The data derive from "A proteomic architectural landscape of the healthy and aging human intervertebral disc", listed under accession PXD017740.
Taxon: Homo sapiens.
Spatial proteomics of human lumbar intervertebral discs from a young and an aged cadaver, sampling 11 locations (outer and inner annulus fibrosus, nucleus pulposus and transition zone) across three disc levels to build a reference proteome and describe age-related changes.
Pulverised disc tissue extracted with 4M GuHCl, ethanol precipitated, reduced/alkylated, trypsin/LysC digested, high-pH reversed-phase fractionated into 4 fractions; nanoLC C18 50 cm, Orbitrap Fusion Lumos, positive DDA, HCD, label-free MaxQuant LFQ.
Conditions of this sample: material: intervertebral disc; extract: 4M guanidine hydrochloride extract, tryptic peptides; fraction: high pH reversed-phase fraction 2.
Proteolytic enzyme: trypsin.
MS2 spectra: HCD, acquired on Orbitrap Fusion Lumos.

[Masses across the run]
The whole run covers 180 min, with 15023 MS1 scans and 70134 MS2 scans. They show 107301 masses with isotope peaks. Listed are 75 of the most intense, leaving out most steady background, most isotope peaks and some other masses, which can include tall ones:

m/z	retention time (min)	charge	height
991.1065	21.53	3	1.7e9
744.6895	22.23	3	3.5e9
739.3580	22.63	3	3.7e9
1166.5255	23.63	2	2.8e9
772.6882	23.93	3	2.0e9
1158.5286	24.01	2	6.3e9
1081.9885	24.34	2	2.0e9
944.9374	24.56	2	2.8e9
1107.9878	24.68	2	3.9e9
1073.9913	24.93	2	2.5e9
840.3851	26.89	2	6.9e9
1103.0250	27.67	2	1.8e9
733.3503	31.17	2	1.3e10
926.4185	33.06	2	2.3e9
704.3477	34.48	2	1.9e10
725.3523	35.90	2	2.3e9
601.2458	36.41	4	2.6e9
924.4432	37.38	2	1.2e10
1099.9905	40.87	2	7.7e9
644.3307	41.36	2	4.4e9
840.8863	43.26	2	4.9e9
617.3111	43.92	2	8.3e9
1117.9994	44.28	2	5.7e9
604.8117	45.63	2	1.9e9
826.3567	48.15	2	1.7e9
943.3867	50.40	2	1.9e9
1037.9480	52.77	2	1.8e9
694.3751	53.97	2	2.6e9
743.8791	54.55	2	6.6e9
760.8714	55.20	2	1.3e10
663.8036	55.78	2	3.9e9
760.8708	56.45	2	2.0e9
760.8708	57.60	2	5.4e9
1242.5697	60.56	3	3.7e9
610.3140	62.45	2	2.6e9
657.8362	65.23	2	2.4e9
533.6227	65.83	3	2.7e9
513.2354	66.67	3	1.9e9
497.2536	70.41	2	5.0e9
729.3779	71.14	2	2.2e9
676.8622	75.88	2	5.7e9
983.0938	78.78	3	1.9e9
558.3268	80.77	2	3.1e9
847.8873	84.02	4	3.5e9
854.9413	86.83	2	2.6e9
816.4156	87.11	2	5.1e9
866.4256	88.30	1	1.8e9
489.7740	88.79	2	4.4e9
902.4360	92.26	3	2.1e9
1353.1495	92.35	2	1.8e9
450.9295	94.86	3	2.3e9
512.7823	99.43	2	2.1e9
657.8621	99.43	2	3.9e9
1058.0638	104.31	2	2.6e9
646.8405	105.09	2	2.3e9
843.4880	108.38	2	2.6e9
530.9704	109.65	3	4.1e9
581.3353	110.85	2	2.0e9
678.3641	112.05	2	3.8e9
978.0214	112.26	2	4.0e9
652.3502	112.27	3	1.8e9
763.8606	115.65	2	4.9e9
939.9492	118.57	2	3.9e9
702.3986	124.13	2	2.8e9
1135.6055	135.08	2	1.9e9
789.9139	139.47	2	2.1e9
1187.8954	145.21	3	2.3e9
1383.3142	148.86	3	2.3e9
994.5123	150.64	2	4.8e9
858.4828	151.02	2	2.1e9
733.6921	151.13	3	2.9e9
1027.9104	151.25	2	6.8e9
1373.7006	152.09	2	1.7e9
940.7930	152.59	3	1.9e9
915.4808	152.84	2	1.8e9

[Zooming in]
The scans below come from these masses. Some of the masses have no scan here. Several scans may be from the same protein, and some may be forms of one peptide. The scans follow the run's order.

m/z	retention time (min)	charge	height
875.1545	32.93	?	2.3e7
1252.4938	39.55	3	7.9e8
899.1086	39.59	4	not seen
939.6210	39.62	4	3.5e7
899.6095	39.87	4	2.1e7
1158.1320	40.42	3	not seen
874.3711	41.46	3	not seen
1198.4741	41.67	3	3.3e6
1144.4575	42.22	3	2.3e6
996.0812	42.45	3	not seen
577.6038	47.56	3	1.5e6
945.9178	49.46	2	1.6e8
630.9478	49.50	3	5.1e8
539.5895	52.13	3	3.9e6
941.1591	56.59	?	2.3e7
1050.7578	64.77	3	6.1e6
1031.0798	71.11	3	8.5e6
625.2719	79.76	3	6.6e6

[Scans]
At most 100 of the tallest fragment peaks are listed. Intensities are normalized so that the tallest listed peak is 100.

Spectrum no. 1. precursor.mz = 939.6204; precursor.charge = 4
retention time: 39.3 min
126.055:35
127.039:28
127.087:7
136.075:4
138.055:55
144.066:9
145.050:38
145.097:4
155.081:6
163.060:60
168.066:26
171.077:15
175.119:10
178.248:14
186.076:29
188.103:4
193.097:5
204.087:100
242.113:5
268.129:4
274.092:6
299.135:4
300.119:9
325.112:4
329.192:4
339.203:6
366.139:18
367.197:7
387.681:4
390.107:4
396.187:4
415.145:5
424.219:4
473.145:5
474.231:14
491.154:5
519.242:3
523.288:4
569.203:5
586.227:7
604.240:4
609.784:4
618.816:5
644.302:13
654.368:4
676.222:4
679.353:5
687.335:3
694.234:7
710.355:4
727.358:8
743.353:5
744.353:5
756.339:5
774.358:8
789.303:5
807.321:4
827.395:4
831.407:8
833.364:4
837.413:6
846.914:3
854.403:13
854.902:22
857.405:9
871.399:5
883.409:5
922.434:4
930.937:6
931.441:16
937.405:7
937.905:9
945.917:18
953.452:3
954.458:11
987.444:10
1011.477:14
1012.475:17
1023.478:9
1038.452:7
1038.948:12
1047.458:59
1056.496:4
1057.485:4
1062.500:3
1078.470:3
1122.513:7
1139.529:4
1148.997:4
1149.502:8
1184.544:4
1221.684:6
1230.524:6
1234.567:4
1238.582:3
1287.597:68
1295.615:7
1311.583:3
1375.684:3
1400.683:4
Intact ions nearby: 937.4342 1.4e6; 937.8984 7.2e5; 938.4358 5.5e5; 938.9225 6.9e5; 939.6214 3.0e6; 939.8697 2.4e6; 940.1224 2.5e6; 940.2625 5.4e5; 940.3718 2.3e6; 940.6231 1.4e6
Likeliest peptide: C[Carbamidomethyl]N[Glycan:HexNAc2Hex9]DTIPEDYETHQLR
How sure: probable, 90%
Close rivals: -
From: Cartilage oligomeric matrix protein (COMP, P49747)
Matched peaks: 175.119 y1 +R, 654.368 y5, 1287.597 y10, 644.302 y10^2, 1400.683 y11 +I, 390.107 b3 +C[Carbamidomethyl]ND, 491.154 b4 +T, 604.240 b5 +I, 473.145 b4-18, 586.227 b5-18, 138.055 ox HexNAc fragment, 144.066 ox HexNAc fragment, 168.066 ox HexNAc-2H2O, 186.076 ox HexNAc-H2O, 204.087 ox HexNAc, 366.139 ox HexHexNAc, 945.917 Y0^2, 1047.458 Y1^2, 1148.997 Y2^2, 136.075 imm Y, 1149.502 Y2^2 iso1

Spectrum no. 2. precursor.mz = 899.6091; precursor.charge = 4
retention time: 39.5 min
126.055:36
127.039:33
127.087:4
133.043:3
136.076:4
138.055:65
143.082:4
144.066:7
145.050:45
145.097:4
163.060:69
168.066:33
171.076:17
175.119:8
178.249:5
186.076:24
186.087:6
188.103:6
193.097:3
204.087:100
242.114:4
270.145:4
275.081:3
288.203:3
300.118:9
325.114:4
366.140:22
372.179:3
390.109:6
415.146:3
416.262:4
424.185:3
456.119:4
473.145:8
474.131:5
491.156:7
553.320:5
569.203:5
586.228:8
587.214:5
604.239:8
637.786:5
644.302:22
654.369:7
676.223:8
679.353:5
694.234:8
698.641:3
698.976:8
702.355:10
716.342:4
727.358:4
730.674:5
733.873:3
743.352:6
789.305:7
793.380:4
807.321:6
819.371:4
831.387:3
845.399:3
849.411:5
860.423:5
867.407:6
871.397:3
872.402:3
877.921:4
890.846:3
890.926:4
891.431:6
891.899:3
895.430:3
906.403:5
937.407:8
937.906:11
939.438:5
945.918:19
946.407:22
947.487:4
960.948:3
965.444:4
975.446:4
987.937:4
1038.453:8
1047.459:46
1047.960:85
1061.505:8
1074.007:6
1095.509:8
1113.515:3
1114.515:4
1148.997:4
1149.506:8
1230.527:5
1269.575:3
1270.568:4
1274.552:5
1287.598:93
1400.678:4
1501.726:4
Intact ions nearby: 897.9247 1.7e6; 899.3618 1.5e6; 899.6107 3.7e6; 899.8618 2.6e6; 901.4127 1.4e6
Likeliest peptide: C[Carbamidomethyl]NDTIPEDYETHQLR carrying about 1703 Da of N-glycan of unsettled composition, taking the precursor as the M+2 isotope peak
How sure: probable, 90%
Close rivals: -
From: Cartilage oligomeric matrix protein (COMP, P49747)
Matched peaks: 175.119 y1 +R, 288.203 y2 +L, 416.262 y3 +Q, 553.320 y4 +H, 654.369 y5 +T, 1061.505 y8 +DYE, 1287.598 y10 +PE, 644.302 y10^2, 1400.678 y11 +I, 1501.726 y12 +T, 275.081 b2 +C[Carbamidomethyl]N, 390.109 b3 +D, 491.156 b4 +T, 604.239 b5 +I, 1269.575 y10-18, 1270.568 y10-17, 473.145 b4-18, 474.131 b4-17, 586.228 b5-18, 587.214 b5-17, 133.043 a1, 138.055 ox HexNAc fragment, 144.066 ox HexNAc fragment, 168.066 ox HexNAc-2H2O, 186.076 ox HexNAc-H2O, 204.087 ox HexNAc, 366.140 ox HexHexNAc, 698.641 Y1^3, 945.918 Y0^2, 1047.459 Y1^2, 1148.997 Y2^2, 136.076 imm Y, 1047.960 Y1^2 iso1, 1149.506 Y2^2 iso1

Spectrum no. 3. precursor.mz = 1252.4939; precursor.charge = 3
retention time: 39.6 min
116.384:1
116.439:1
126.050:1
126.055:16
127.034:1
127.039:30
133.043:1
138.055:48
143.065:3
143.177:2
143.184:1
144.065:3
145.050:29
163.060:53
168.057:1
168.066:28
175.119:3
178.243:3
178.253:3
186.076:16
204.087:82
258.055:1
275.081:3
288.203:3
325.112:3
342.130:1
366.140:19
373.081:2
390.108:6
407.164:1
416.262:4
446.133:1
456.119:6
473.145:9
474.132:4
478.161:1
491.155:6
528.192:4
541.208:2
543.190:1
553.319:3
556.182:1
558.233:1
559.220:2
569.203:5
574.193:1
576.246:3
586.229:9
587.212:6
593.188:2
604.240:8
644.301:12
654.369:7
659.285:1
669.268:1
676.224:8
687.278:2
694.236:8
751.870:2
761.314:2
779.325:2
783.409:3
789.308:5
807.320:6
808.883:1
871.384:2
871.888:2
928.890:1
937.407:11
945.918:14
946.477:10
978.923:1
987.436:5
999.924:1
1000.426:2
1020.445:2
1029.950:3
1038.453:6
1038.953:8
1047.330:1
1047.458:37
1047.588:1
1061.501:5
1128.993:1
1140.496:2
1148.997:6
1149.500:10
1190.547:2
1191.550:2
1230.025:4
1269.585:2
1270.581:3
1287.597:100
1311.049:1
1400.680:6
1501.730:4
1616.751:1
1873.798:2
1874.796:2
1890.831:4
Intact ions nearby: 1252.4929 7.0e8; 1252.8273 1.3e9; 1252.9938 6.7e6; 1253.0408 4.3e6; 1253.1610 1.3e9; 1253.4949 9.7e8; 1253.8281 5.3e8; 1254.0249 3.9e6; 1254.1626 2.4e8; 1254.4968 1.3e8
Likeliest peptide: C[Carbamidomethyl]N[Glycan:HexNAc2Hex9]DTIPEDYETHQLR
How sure: probable, 90%
Close rivals: -
From: Cartilage oligomeric matrix protein (COMP, P49747)
Matched peaks: 175.119 y1 +R, 288.203 y2 +L, 416.262 y3 +Q, 553.319 y4 +H, 654.369 y5 +T, 783.409 y6 +E, 946.477 y7 +Y, 1061.501 y8 +D, 1190.547 y9 +E, 1287.597 y10 +P, 644.301 y10^2, 1400.680 y11 +I, 1501.730 y12 +T, 1616.751 y13 +D, 808.883 y13^2, 275.081 b2 +C[Carbamidomethyl]N, 390.108 b3 +D, 491.155 b4 +T, 604.240 b5 +I, 1269.585 y10-18, 1270.581 y10-17, 258.055 b2-17, 373.081 b3-17, 473.145 b4-18, 474.132 b4-17, 586.229 b5-18, 587.212 b5-17, 133.043 a1, 576.246 a5, 138.055 ox HexNAc fragment, 144.065 ox HexNAc fragment, 168.066 ox HexNAc-2H2O, 186.076 ox HexNAc-H2O, 204.087 ox HexNAc, 366.140 ox HexHexNAc, 528.192 ox Hex2HexNAc, 945.918 Y0^2, 1047.458 Y1^2, 1148.997 Y2^2, 1230.025 Y3^2, 1311.049 Y4^2, 1890.831 Y0, 342.130 int. PED, 1149.500 Y2^2 iso1, 1191.550 y9 iso1

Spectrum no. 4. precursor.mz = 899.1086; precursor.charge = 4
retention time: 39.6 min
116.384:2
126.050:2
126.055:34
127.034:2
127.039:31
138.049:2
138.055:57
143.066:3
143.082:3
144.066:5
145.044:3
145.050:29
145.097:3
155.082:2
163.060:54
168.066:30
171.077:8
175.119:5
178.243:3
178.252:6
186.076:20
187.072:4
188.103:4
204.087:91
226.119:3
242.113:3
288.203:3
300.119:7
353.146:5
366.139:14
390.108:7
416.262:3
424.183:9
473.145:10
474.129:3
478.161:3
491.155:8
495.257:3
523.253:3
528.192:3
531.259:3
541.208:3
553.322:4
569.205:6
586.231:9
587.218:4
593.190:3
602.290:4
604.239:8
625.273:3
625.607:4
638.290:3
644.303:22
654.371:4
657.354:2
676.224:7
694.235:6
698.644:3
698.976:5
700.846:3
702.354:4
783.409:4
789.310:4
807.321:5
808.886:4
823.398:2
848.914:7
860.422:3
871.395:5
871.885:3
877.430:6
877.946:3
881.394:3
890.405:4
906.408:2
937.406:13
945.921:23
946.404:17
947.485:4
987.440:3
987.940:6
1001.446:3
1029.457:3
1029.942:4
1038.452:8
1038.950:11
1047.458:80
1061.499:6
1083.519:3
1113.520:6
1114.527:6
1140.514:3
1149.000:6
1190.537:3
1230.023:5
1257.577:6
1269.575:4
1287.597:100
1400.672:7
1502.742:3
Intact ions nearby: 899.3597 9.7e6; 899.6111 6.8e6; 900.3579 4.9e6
Likeliest peptide: C[Carbamidomethyl]N[Glycan:HexNAc2Hex8]DTIPEDYETHQLR
How sure: probable, 90%
Close rivals: -
From: Cartilage oligomeric matrix protein (COMP, P49747)
Matched peaks: 175.119 y1 +R, 288.203 y2 +L, 416.262 y3 +Q, 553.322 y4 +H, 654.371 y5 +T, 783.409 y6 +E, 1061.499 y8 +DY, 531.259 y8^2, 1190.537 y9 +E, 1287.597 y10 +P, 644.303 y10^2, 1400.672 y11 +I, 700.846 y11^2, 808.886 y13^2 +DT, 390.108 b3 +C[Carbamidomethyl]ND, 491.155 b4 +T, 604.239 b5 +I, 1269.575 y10-18, 473.145 b4-18, 474.129 b4-17, 586.231 b5-18, 587.218 b5-17, 138.055 ox HexNAc fragment, 144.066 ox HexNAc fragment, 168.066 ox HexNAc-2H2O, 186.076 ox HexNAc-H2O, 204.087 ox HexNAc, 366.139 ox HexHexNAc, 528.192 ox Hex2HexNAc, 698.644 Y1^3, 945.921 Y0^2, 1047.458 Y1^2, 1149.000 Y2^2, 1230.023 Y3^2, 698.976 Y1^3 iso1

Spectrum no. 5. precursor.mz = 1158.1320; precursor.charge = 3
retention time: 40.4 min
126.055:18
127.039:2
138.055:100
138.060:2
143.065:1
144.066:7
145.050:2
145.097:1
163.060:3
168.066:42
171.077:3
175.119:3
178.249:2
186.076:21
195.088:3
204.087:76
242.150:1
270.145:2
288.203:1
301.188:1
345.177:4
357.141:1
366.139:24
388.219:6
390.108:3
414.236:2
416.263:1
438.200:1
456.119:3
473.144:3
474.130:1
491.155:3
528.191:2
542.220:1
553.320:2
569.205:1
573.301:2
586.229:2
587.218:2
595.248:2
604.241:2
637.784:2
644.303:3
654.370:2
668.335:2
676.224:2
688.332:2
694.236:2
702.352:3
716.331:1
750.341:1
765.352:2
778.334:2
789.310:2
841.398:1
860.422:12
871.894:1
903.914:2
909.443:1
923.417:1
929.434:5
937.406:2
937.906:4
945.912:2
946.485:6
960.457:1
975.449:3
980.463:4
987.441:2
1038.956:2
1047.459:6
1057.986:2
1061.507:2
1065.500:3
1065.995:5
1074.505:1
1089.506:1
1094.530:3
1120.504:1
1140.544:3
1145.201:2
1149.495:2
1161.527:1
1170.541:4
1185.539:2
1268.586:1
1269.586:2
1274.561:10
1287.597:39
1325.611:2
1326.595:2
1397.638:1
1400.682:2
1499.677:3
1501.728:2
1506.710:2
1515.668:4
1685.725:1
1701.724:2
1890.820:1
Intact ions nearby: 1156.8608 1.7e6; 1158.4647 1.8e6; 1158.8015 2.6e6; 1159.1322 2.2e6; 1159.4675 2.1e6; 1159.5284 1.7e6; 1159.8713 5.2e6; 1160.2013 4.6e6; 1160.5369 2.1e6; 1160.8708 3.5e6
Likeliest peptide: C[Carbamidomethyl]N[Glycan:HexNAc3Hex6]DTIPEDYETHQLR
How sure: probable, 90%
Close rivals: -
From: Cartilage oligomeric matrix protein (COMP, P49747)
Matched peaks: 175.119 y1 +R, 288.203 y2 +L, 416.263 y3 +Q, 553.320 y4 +H, 654.370 y5 +T, 1061.507 y8 +DYE, 1287.597 y10 +PE, 644.303 y10^2, 1400.682 y11 +I, 1501.728 y12 +T, 390.108 b3 +C[Carbamidomethyl]ND, 491.155 b4 +T, 604.241 b5 +I, 1269.586 y10-18, 473.144 b4-18, 474.130 b4-17, 586.229 b5-18, 587.218 b5-17, 138.055 ox HexNAc fragment, 144.066 ox HexNAc fragment, 168.066 ox HexNAc-2H2O, 186.076 ox HexNAc-H2O, 204.087 ox HexNAc, 366.139 ox HexHexNAc, 528.191 ox Hex2HexNAc, 945.912 Y0^2, 1047.459 Y1^2, 1890.820 Y0, 242.150 int. QL

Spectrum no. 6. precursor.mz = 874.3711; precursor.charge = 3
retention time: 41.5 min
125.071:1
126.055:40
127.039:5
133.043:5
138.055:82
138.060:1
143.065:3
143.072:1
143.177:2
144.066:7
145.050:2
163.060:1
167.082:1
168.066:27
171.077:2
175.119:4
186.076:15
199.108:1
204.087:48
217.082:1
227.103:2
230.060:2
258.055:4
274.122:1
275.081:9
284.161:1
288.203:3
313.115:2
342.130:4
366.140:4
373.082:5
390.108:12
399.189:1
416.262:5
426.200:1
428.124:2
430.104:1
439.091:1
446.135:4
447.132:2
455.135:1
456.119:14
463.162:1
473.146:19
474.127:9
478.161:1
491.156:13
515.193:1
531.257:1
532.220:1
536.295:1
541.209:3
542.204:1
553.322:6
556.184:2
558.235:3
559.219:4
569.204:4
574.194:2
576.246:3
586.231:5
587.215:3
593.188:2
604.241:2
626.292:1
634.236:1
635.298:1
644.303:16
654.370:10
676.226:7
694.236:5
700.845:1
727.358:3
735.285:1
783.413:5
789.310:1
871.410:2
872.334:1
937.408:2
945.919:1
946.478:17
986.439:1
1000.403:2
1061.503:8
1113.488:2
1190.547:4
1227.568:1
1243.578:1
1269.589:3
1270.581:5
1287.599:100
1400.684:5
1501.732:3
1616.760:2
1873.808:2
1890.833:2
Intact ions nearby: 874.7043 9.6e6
Likeliest peptide: none found

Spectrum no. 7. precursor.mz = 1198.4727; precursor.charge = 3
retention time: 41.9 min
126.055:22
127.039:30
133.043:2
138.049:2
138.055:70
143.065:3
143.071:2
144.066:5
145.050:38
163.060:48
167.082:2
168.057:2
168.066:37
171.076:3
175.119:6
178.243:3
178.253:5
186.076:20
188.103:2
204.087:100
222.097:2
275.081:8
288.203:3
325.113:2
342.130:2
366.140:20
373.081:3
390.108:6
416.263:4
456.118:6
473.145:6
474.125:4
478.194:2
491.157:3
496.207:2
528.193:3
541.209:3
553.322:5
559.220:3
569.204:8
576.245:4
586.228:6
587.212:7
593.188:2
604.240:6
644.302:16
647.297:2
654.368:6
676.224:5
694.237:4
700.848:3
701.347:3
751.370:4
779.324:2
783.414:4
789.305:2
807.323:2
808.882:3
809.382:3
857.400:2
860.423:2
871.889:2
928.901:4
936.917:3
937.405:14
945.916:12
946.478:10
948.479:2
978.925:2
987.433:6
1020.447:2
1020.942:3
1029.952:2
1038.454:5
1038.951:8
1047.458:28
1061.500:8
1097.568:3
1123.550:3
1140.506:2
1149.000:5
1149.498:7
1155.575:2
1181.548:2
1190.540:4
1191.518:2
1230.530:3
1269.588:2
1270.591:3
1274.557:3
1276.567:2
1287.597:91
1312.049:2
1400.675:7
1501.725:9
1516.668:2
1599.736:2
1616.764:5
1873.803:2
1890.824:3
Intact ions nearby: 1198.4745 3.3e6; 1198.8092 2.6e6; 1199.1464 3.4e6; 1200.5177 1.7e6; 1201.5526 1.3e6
Likeliest peptide: C[Carbamidomethyl]N[Glycan:HexNAc2Hex8]DTIPEDYETHQLR
How sure: probable, 90%
Close rivals: -
From: Cartilage oligomeric matrix protein (COMP, P49747)
Matched peaks: 175.119 y1 +R, 288.203 y2 +L, 416.263 y3 +Q, 553.322 y4 +H, 654.368 y5 +T, 783.414 y6 +E, 946.478 y7 +Y, 1061.500 y8 +D, 1190.540 y9 +E, 1287.597 y10 +P, 644.302 y10^2, 1400.675 y11 +I, 700.848 y11^2, 1501.725 y12 +T, 751.370 y12^2, 1616.764 y13 +D, 808.882 y13^2, 275.081 b2 +C[Carbamidomethyl]N, 390.108 b3 +D, 491.157 b4 +T, 604.240 b5 +I, 1269.588 y10-18, 1599.736 y13-17, 857.400 y14-17^2, 373.081 b3-17, 473.145 b4-18, 474.125 b4-17, 586.228 b5-18, 587.212 b5-17, 133.043 a1, 576.245 a5, 138.055 ox HexNAc fragment, 144.066 ox HexNAc fragment, 168.066 ox HexNAc-2H2O, 186.076 ox HexNAc-H2O, 204.087 ox HexNAc, 366.140 ox HexHexNAc, 528.193 ox Hex2HexNAc, 945.916 Y0^2, 1047.458 Y1^2, 1149.000 Y2^2, 1890.824 Y0, 342.130 int. PED, 701.347 y11^2 iso1, 809.382 y13^2 iso1, 1149.498 Y2^2 iso1, 1270.591 y10-18 iso1

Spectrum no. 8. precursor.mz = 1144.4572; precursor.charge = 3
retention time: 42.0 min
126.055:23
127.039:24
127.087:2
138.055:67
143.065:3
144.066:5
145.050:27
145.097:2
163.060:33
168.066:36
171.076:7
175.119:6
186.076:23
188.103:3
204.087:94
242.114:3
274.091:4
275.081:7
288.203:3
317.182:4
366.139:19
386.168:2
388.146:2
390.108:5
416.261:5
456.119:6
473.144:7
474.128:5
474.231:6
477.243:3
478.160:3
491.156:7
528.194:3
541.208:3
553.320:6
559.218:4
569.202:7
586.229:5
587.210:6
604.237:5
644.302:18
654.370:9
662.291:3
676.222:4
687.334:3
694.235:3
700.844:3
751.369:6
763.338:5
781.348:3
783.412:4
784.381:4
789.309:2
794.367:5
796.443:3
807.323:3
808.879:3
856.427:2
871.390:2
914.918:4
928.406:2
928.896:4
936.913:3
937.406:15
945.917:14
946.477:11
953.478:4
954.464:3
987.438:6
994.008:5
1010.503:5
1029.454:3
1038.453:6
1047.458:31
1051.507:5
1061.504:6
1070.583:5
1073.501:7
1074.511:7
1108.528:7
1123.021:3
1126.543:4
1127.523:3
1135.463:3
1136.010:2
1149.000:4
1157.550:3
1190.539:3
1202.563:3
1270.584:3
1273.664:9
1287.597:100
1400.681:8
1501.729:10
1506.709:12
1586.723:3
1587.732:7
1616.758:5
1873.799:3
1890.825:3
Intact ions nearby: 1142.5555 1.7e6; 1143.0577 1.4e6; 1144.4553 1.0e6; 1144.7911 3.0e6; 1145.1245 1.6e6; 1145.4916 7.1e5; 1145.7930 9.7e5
Likeliest peptide: C[Carbamidomethyl]N[Glycan:HexNAc2Hex7]DTIPEDYETHQLR
How sure: probable, 90%
Close rivals: -
From: Cartilage oligomeric matrix protein (COMP, P49747)
Matched peaks: 175.119 y1 +R, 288.203 y2 +L, 416.261 y3 +Q, 553.320 y4 +H, 654.370 y5 +T, 783.412 y6 +E, 946.477 y7 +Y, 1061.504 y8 +D, 1190.539 y9 +E, 1287.597 y10 +P, 644.302 y10^2, 1400.681 y11 +I, 700.844 y11^2, 1501.729 y12 +T, 751.369 y12^2, 1616.758 y13 +D, 808.879 y13^2, 275.081 b2 +C[Carbamidomethyl]N, 390.108 b3 +D, 491.156 b4 +T, 604.237 b5 +I, 473.144 b4-18, 474.128 b4-17, 586.229 b5-18, 587.210 b5-17, 138.055 ox HexNAc fragment, 144.066 ox HexNAc fragment, 168.066 ox HexNAc-2H2O, 186.076 ox HexNAc-H2O, 204.087 ox HexNAc, 366.139 ox HexHexNAc, 528.194 ox Hex2HexNAc, 945.917 Y0^2, 1047.458 Y1^2, 1149.000 Y2^2, 1890.825 Y0

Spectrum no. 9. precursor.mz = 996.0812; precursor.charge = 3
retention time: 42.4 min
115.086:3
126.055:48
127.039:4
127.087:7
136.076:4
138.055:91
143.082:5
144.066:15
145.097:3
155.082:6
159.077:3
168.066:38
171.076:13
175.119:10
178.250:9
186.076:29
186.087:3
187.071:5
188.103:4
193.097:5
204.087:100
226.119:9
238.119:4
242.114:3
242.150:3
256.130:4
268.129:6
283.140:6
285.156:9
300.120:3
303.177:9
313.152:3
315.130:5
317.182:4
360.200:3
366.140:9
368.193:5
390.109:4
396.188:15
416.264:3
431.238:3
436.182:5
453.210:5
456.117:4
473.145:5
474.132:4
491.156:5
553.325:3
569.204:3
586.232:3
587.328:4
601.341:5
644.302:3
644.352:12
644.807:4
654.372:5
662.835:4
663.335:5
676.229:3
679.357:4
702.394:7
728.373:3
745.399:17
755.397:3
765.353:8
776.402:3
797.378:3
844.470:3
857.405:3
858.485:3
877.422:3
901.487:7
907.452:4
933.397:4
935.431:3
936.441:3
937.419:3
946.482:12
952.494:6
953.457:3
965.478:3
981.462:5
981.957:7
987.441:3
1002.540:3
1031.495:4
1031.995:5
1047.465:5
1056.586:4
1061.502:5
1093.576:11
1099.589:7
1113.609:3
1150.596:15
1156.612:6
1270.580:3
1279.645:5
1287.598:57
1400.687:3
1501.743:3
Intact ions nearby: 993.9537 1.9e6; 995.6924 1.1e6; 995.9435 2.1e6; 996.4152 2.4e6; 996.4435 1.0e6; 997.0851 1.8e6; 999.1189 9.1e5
Likeliest peptide: no confident match

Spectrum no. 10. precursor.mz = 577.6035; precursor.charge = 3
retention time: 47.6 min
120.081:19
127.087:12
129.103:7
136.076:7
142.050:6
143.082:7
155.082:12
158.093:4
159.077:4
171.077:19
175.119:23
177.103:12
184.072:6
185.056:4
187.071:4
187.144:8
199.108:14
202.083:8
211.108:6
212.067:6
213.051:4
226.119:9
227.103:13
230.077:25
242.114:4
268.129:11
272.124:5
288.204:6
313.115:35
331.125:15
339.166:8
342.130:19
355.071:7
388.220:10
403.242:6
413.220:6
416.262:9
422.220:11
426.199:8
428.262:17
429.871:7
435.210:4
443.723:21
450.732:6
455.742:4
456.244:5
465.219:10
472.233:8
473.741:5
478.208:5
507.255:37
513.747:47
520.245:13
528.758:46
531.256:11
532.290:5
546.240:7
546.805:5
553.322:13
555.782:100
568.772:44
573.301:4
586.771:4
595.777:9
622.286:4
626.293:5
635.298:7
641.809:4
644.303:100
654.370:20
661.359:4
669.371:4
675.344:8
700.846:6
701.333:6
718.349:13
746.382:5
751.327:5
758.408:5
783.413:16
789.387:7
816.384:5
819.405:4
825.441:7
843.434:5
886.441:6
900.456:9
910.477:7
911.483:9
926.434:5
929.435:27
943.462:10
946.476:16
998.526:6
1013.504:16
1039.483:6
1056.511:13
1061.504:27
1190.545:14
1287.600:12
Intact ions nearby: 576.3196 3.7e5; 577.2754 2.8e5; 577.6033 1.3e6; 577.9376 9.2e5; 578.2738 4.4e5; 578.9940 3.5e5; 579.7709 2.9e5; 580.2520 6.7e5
Likeliest peptide: NDTIPEDYETHQLR
How sure: confident, 99%
Close rivals: -
From: Cartilage oligomeric matrix protein (COMP, P49747)
Matched peaks: 175.119 y1 +R, 288.204 y2 +L, 416.262 y3 +Q, 553.322 y4 +H, 654.370 y5 +T, 783.413 y6 +E, 946.476 y7 +Y, 473.741 y7^2, 1061.504 y8 +D, 531.256 y8^2, 1190.545 y9 +E, 595.777 y9^2, 1287.600 y10 +P, 644.303 y10^2, 700.846 y11^2 +I, 230.077 b2 +ND, 331.125 b3 +T, 158.093 y1-17, 586.771 y9-18^2, 635.298 y10-18^2, 212.067 b2-18, 213.051 b2-17, 313.115 b3-18, 426.199 b4-18, 202.083 a2, 342.130 int. PED, 136.076 imm Y

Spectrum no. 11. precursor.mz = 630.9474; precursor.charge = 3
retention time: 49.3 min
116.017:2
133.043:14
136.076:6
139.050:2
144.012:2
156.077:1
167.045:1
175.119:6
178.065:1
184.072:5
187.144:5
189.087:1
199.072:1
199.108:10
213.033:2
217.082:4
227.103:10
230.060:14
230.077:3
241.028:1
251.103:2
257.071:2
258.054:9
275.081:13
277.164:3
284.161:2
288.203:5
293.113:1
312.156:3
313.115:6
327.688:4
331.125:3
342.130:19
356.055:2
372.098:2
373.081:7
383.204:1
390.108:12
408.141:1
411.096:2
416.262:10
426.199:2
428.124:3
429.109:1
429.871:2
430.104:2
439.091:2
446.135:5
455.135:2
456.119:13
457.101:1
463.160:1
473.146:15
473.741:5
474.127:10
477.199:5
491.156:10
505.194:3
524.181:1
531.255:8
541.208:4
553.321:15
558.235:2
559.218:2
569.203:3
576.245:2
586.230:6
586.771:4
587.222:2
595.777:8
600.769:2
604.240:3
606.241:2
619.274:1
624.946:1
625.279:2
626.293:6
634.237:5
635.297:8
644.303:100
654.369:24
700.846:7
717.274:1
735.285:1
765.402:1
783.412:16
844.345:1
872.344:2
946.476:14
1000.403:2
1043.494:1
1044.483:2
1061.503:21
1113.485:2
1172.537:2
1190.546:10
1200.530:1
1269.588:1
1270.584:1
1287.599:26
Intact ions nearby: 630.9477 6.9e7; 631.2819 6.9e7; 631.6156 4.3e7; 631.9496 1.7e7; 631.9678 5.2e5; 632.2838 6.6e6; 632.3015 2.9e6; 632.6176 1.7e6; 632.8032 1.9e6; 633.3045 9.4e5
Relative to scan 10, the neutral mass is about 160.03 Da heavier. Shared peaks include scan 10's y7^2, y8, y8^2, y9, y9^2, y10, y10^2 and y11^2. Shifted by that mass: scan 10's b2 to 390.108 (b3 here), b3 to 491.156 (b4 here).
Likeliest peptide: C[Carbamidomethyl]NDTIPEDYETHQLR
How sure: confident, 99%
Close rivals: -
From: Cartilage oligomeric matrix protein (COMP, P49747)
Matched peaks: 175.119 y1 +R, 288.203 y2 +L, 416.262 y3 +Q, 553.321 y4 +H, 277.164 y4^2, 654.369 y5 +T, 327.688 y5^2, 783.412 y6 +E, 946.476 y7 +Y, 473.741 y7^2, 1061.503 y8 +D, 531.255 y8^2, 1190.546 y9 +E, 595.777 y9^2, 1287.599 y10 +P, 644.303 y10^2, 700.846 y11^2 +I, 275.081 b2 +C[Carbamidomethyl]N, 390.108 b3 +D, 491.156 b4 +T, 604.240 b5 +I, 765.402 y6-18, 383.204 y6-18^2, 1043.494 y8-18, 1044.483 y8-17, 1172.537 y9-18, 586.771 y9-18^2, 1269.588 y10-18, 635.297 y10-18^2, 257.071 b2-18, 258.054 b2-17, 372.098 b3-18, 373.081 b3-17, 473.146 b4-18, 474.127 b4-17, 586.230 b5-18, 133.043 a1, 463.160 a4, 576.245 a5, 624.946 parent-18^3, 625.279 parent-17^3, 189.087 int. DT-28, 199.072 int. DT-18, 199.108 int. PE-28, 217.082 int. DT, 227.103 int. PE, 230.077 int. ND, 293.113 int. YE, 313.115 int. NDT-18, 331.125 int. NDT, 342.130 int. PED, 408.141 int. EDY, 505.194 int. PEDY, 634.237 int. PEDYE, 735.285 int. PEDYET, 136.076 imm Y, 1270.584 y10-18 iso1

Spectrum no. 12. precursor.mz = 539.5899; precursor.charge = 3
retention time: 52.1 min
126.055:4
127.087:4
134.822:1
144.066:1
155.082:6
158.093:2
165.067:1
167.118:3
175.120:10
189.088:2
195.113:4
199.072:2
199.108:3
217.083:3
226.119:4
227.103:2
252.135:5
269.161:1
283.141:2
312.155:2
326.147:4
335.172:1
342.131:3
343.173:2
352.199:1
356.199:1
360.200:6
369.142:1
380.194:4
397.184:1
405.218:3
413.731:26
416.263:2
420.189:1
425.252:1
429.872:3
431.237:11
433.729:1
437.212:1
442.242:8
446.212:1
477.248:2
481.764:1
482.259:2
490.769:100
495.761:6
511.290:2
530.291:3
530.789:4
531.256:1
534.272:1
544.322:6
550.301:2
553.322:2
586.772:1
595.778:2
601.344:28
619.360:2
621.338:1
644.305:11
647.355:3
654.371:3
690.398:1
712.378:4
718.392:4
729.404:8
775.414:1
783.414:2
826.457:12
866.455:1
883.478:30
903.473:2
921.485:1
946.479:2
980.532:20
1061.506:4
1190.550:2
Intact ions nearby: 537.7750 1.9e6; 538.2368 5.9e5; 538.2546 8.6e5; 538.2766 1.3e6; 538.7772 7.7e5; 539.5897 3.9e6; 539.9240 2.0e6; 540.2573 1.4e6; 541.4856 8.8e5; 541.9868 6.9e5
Compared with scan 10, this peptide measures about 114.04 Da lighter. Shared peaks include that scan's y5, y6, y7, y8, y8^2, y9, y9^2 and y10^2. Shifted by that mass: that scan's b3 to 217.083 (b2 here).
Likeliest peptide: DTIPEDYETHQLR
How sure: probable, 90%
Close rivals: -
From: Cartilage oligomeric matrix protein (COMP, P49747)
Matched peaks: 175.120 y1 +R, 416.263 y3 +QL, 553.322 y4 +H, 654.371 y5 +T, 783.414 y6 +E, 946.479 y7 +Y, 1061.506 y8 +D, 531.256 y8^2, 1190.550 y9 +E, 595.778 y9^2, 644.305 y10^2 +P, 429.872 y10^3, 217.083 b2 +DT, 158.093 y1-17, 586.772 y9-18^2, 199.072 b2-18, 312.155 b3-18, 189.088 a2

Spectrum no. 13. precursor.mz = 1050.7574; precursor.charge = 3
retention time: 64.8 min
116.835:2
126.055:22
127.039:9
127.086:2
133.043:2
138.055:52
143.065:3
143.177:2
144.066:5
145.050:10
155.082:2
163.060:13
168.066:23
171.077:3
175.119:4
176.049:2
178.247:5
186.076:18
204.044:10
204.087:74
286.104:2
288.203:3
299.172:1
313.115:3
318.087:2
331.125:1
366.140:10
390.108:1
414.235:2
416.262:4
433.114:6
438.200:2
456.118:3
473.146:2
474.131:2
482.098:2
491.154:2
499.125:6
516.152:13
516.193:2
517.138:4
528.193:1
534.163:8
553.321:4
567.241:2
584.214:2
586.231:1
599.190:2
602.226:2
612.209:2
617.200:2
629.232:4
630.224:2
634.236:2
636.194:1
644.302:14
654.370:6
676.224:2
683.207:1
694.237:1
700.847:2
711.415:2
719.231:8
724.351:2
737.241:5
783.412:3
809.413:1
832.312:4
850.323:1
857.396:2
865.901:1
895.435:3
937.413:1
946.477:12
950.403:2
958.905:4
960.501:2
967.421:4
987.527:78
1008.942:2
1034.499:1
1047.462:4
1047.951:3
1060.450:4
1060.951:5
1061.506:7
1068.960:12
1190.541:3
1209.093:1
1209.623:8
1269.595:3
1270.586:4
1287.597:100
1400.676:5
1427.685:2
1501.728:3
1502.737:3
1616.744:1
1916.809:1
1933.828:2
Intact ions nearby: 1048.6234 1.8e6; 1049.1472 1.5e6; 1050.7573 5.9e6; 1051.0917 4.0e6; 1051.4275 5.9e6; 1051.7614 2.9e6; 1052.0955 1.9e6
Likeliest peptide: none found

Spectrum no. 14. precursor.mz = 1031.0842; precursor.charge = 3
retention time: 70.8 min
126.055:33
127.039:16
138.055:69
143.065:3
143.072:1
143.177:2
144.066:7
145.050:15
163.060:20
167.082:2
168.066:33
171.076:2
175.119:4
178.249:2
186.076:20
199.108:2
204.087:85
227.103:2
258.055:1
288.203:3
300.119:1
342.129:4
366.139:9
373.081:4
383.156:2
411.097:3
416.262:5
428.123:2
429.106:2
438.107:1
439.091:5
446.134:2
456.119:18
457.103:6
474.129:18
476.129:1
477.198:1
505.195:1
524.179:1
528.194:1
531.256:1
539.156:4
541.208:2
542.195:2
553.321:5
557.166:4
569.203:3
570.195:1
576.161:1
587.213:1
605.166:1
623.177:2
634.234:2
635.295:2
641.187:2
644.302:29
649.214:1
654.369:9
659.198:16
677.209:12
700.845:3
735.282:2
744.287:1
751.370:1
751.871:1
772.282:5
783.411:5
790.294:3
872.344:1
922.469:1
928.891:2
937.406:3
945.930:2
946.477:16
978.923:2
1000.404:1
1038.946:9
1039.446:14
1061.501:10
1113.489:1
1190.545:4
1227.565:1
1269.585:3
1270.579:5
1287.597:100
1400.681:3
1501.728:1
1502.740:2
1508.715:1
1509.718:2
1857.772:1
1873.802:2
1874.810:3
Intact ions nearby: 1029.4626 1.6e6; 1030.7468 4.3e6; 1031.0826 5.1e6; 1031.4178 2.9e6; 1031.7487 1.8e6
Likeliest peptide: unassigned

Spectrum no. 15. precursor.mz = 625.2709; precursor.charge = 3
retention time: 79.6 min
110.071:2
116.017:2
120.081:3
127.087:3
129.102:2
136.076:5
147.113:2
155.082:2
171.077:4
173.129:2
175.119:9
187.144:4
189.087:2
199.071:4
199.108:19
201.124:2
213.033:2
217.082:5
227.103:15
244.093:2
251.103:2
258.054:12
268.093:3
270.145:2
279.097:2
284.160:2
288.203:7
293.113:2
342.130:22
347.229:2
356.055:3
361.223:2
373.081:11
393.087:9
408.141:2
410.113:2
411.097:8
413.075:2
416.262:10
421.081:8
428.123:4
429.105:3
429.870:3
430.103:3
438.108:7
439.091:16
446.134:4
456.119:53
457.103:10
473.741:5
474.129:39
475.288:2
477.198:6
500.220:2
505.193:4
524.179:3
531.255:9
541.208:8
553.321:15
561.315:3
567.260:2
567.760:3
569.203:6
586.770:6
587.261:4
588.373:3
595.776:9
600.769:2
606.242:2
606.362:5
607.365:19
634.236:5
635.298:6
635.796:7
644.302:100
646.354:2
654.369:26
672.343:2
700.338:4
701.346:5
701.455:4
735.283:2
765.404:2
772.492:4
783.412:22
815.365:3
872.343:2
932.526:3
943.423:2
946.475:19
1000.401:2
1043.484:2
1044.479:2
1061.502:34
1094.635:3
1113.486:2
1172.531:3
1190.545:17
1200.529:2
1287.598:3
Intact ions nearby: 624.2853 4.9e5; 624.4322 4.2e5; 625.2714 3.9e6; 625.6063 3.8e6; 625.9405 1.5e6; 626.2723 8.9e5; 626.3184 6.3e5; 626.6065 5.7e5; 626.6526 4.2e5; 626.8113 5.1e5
Relative to scan 11, the neutral mass is about 17.03 Da lighter. Recurring here: scan 11's y7, y7^2, y8, y8^2, y9, y9^2, y10 and y10^2. Shifted by that mass: scan 11's b2 to 258.054, b3 to 373.081, b4 to 474.129.
Likeliest peptide: C[Carbamidomethyl]N[Ammonia-loss]DTIPEDYETHQLR
How sure: likely, 75%
Close rivals: -
From: Cartilage oligomeric matrix protein (COMP, P49747), if the peptide is right
Matched peaks: 175.119 y1 +R, 288.203 y2 +L, 416.262 y3 +Q, 553.321 y4 +H, 654.369 y5 +T, 783.412 y6 +E, 946.475 y7 +Y, 473.741 y7^2, 1061.502 y8 +D, 531.255 y8^2, 1190.545 y9 +E, 595.776 y9^2, 1287.598 y10 +P, 644.302 y10^2, 258.054 b2 +C[Carbamidomethyl]N[Ammonia-loss], 373.081 b3 +D, 474.129 b4 +T, 765.404 y6-18, 1043.484 y8-18, 1044.479 y8-17, 1172.531 y9-18, 586.770 y9-18^2, 587.261 y9-17^2, 635.298 y10-18^2, 356.055 b3-17, 456.119 b4-18, 457.103 b4-17, 569.203 b5-18, 446.134 a4, 189.087 int. DT-28, 199.071 int. DT-18, 199.108 int. PE-28, 217.082 int. DT, 227.103 int. PE, 251.103 int. DY-28, 279.097 int. DY, 293.113 int. YE, 342.130 int. PED, 408.141 int. EDY, 505.193 int. PEDY, 634.236 int. PEDYE, 735.283 int. PEDYET, 110.071 imm H, 136.076 imm Y, 635.796 y10-18^2 iso1

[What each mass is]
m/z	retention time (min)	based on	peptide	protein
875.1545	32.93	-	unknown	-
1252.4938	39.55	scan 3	C[Carbamidomethyl]N[Glycan:HexNAc2Hex9]DTIPEDYETHQLR	COMP
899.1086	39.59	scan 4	C[Carbamidomethyl]N[Glycan:HexNAc2Hex8]DTIPEDYETHQLR	COMP
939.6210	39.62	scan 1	C[Carbamidomethyl]N[Glycan:HexNAc2Hex9]DTIPEDYETHQLR	COMP
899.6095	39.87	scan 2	C[Carbamidomethyl]NDTIPEDYETHQLR, glycosylated (about 1703 Da of glycan, composition uncertain), taking the precursor as the M+2 isotope peak	COMP
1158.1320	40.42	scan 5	C[Carbamidomethyl]N[Glycan:HexNAc3Hex6]DTIPEDYETHQLR	COMP
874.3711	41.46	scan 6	unknown	-
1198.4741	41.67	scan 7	C[Carbamidomethyl]N[Glycan:HexNAc2Hex8]DTIPEDYETHQLR	COMP
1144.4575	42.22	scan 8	C[Carbamidomethyl]N[Glycan:HexNAc2Hex7]DTIPEDYETHQLR	COMP
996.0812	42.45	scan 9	unknown	-
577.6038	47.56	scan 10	NDTIPEDYETHQLR	COMP
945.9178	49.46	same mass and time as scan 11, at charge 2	C[Carbamidomethyl]NDTIPEDYETHQLR	COMP
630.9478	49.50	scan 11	C[Carbamidomethyl]NDTIPEDYETHQLR	COMP
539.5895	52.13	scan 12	DTIPEDYETHQLR	COMP
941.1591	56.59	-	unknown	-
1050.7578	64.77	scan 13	unknown	-
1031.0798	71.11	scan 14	unknown	-
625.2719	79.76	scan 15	C[Carbamidomethyl]N[Ammonia-loss]DTIPEDYETHQLR (uncertain)	COMP, if the peptide is right

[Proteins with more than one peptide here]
- Scans 1, 2, 3, 4, 5, 7, 8, 10, 11 and 12: 3 peptides of Cartilage oligomeric matrix protein (COMP, P49747). These scans cover residues 741-755 of its 757 residues. Scan 15 may belong here too.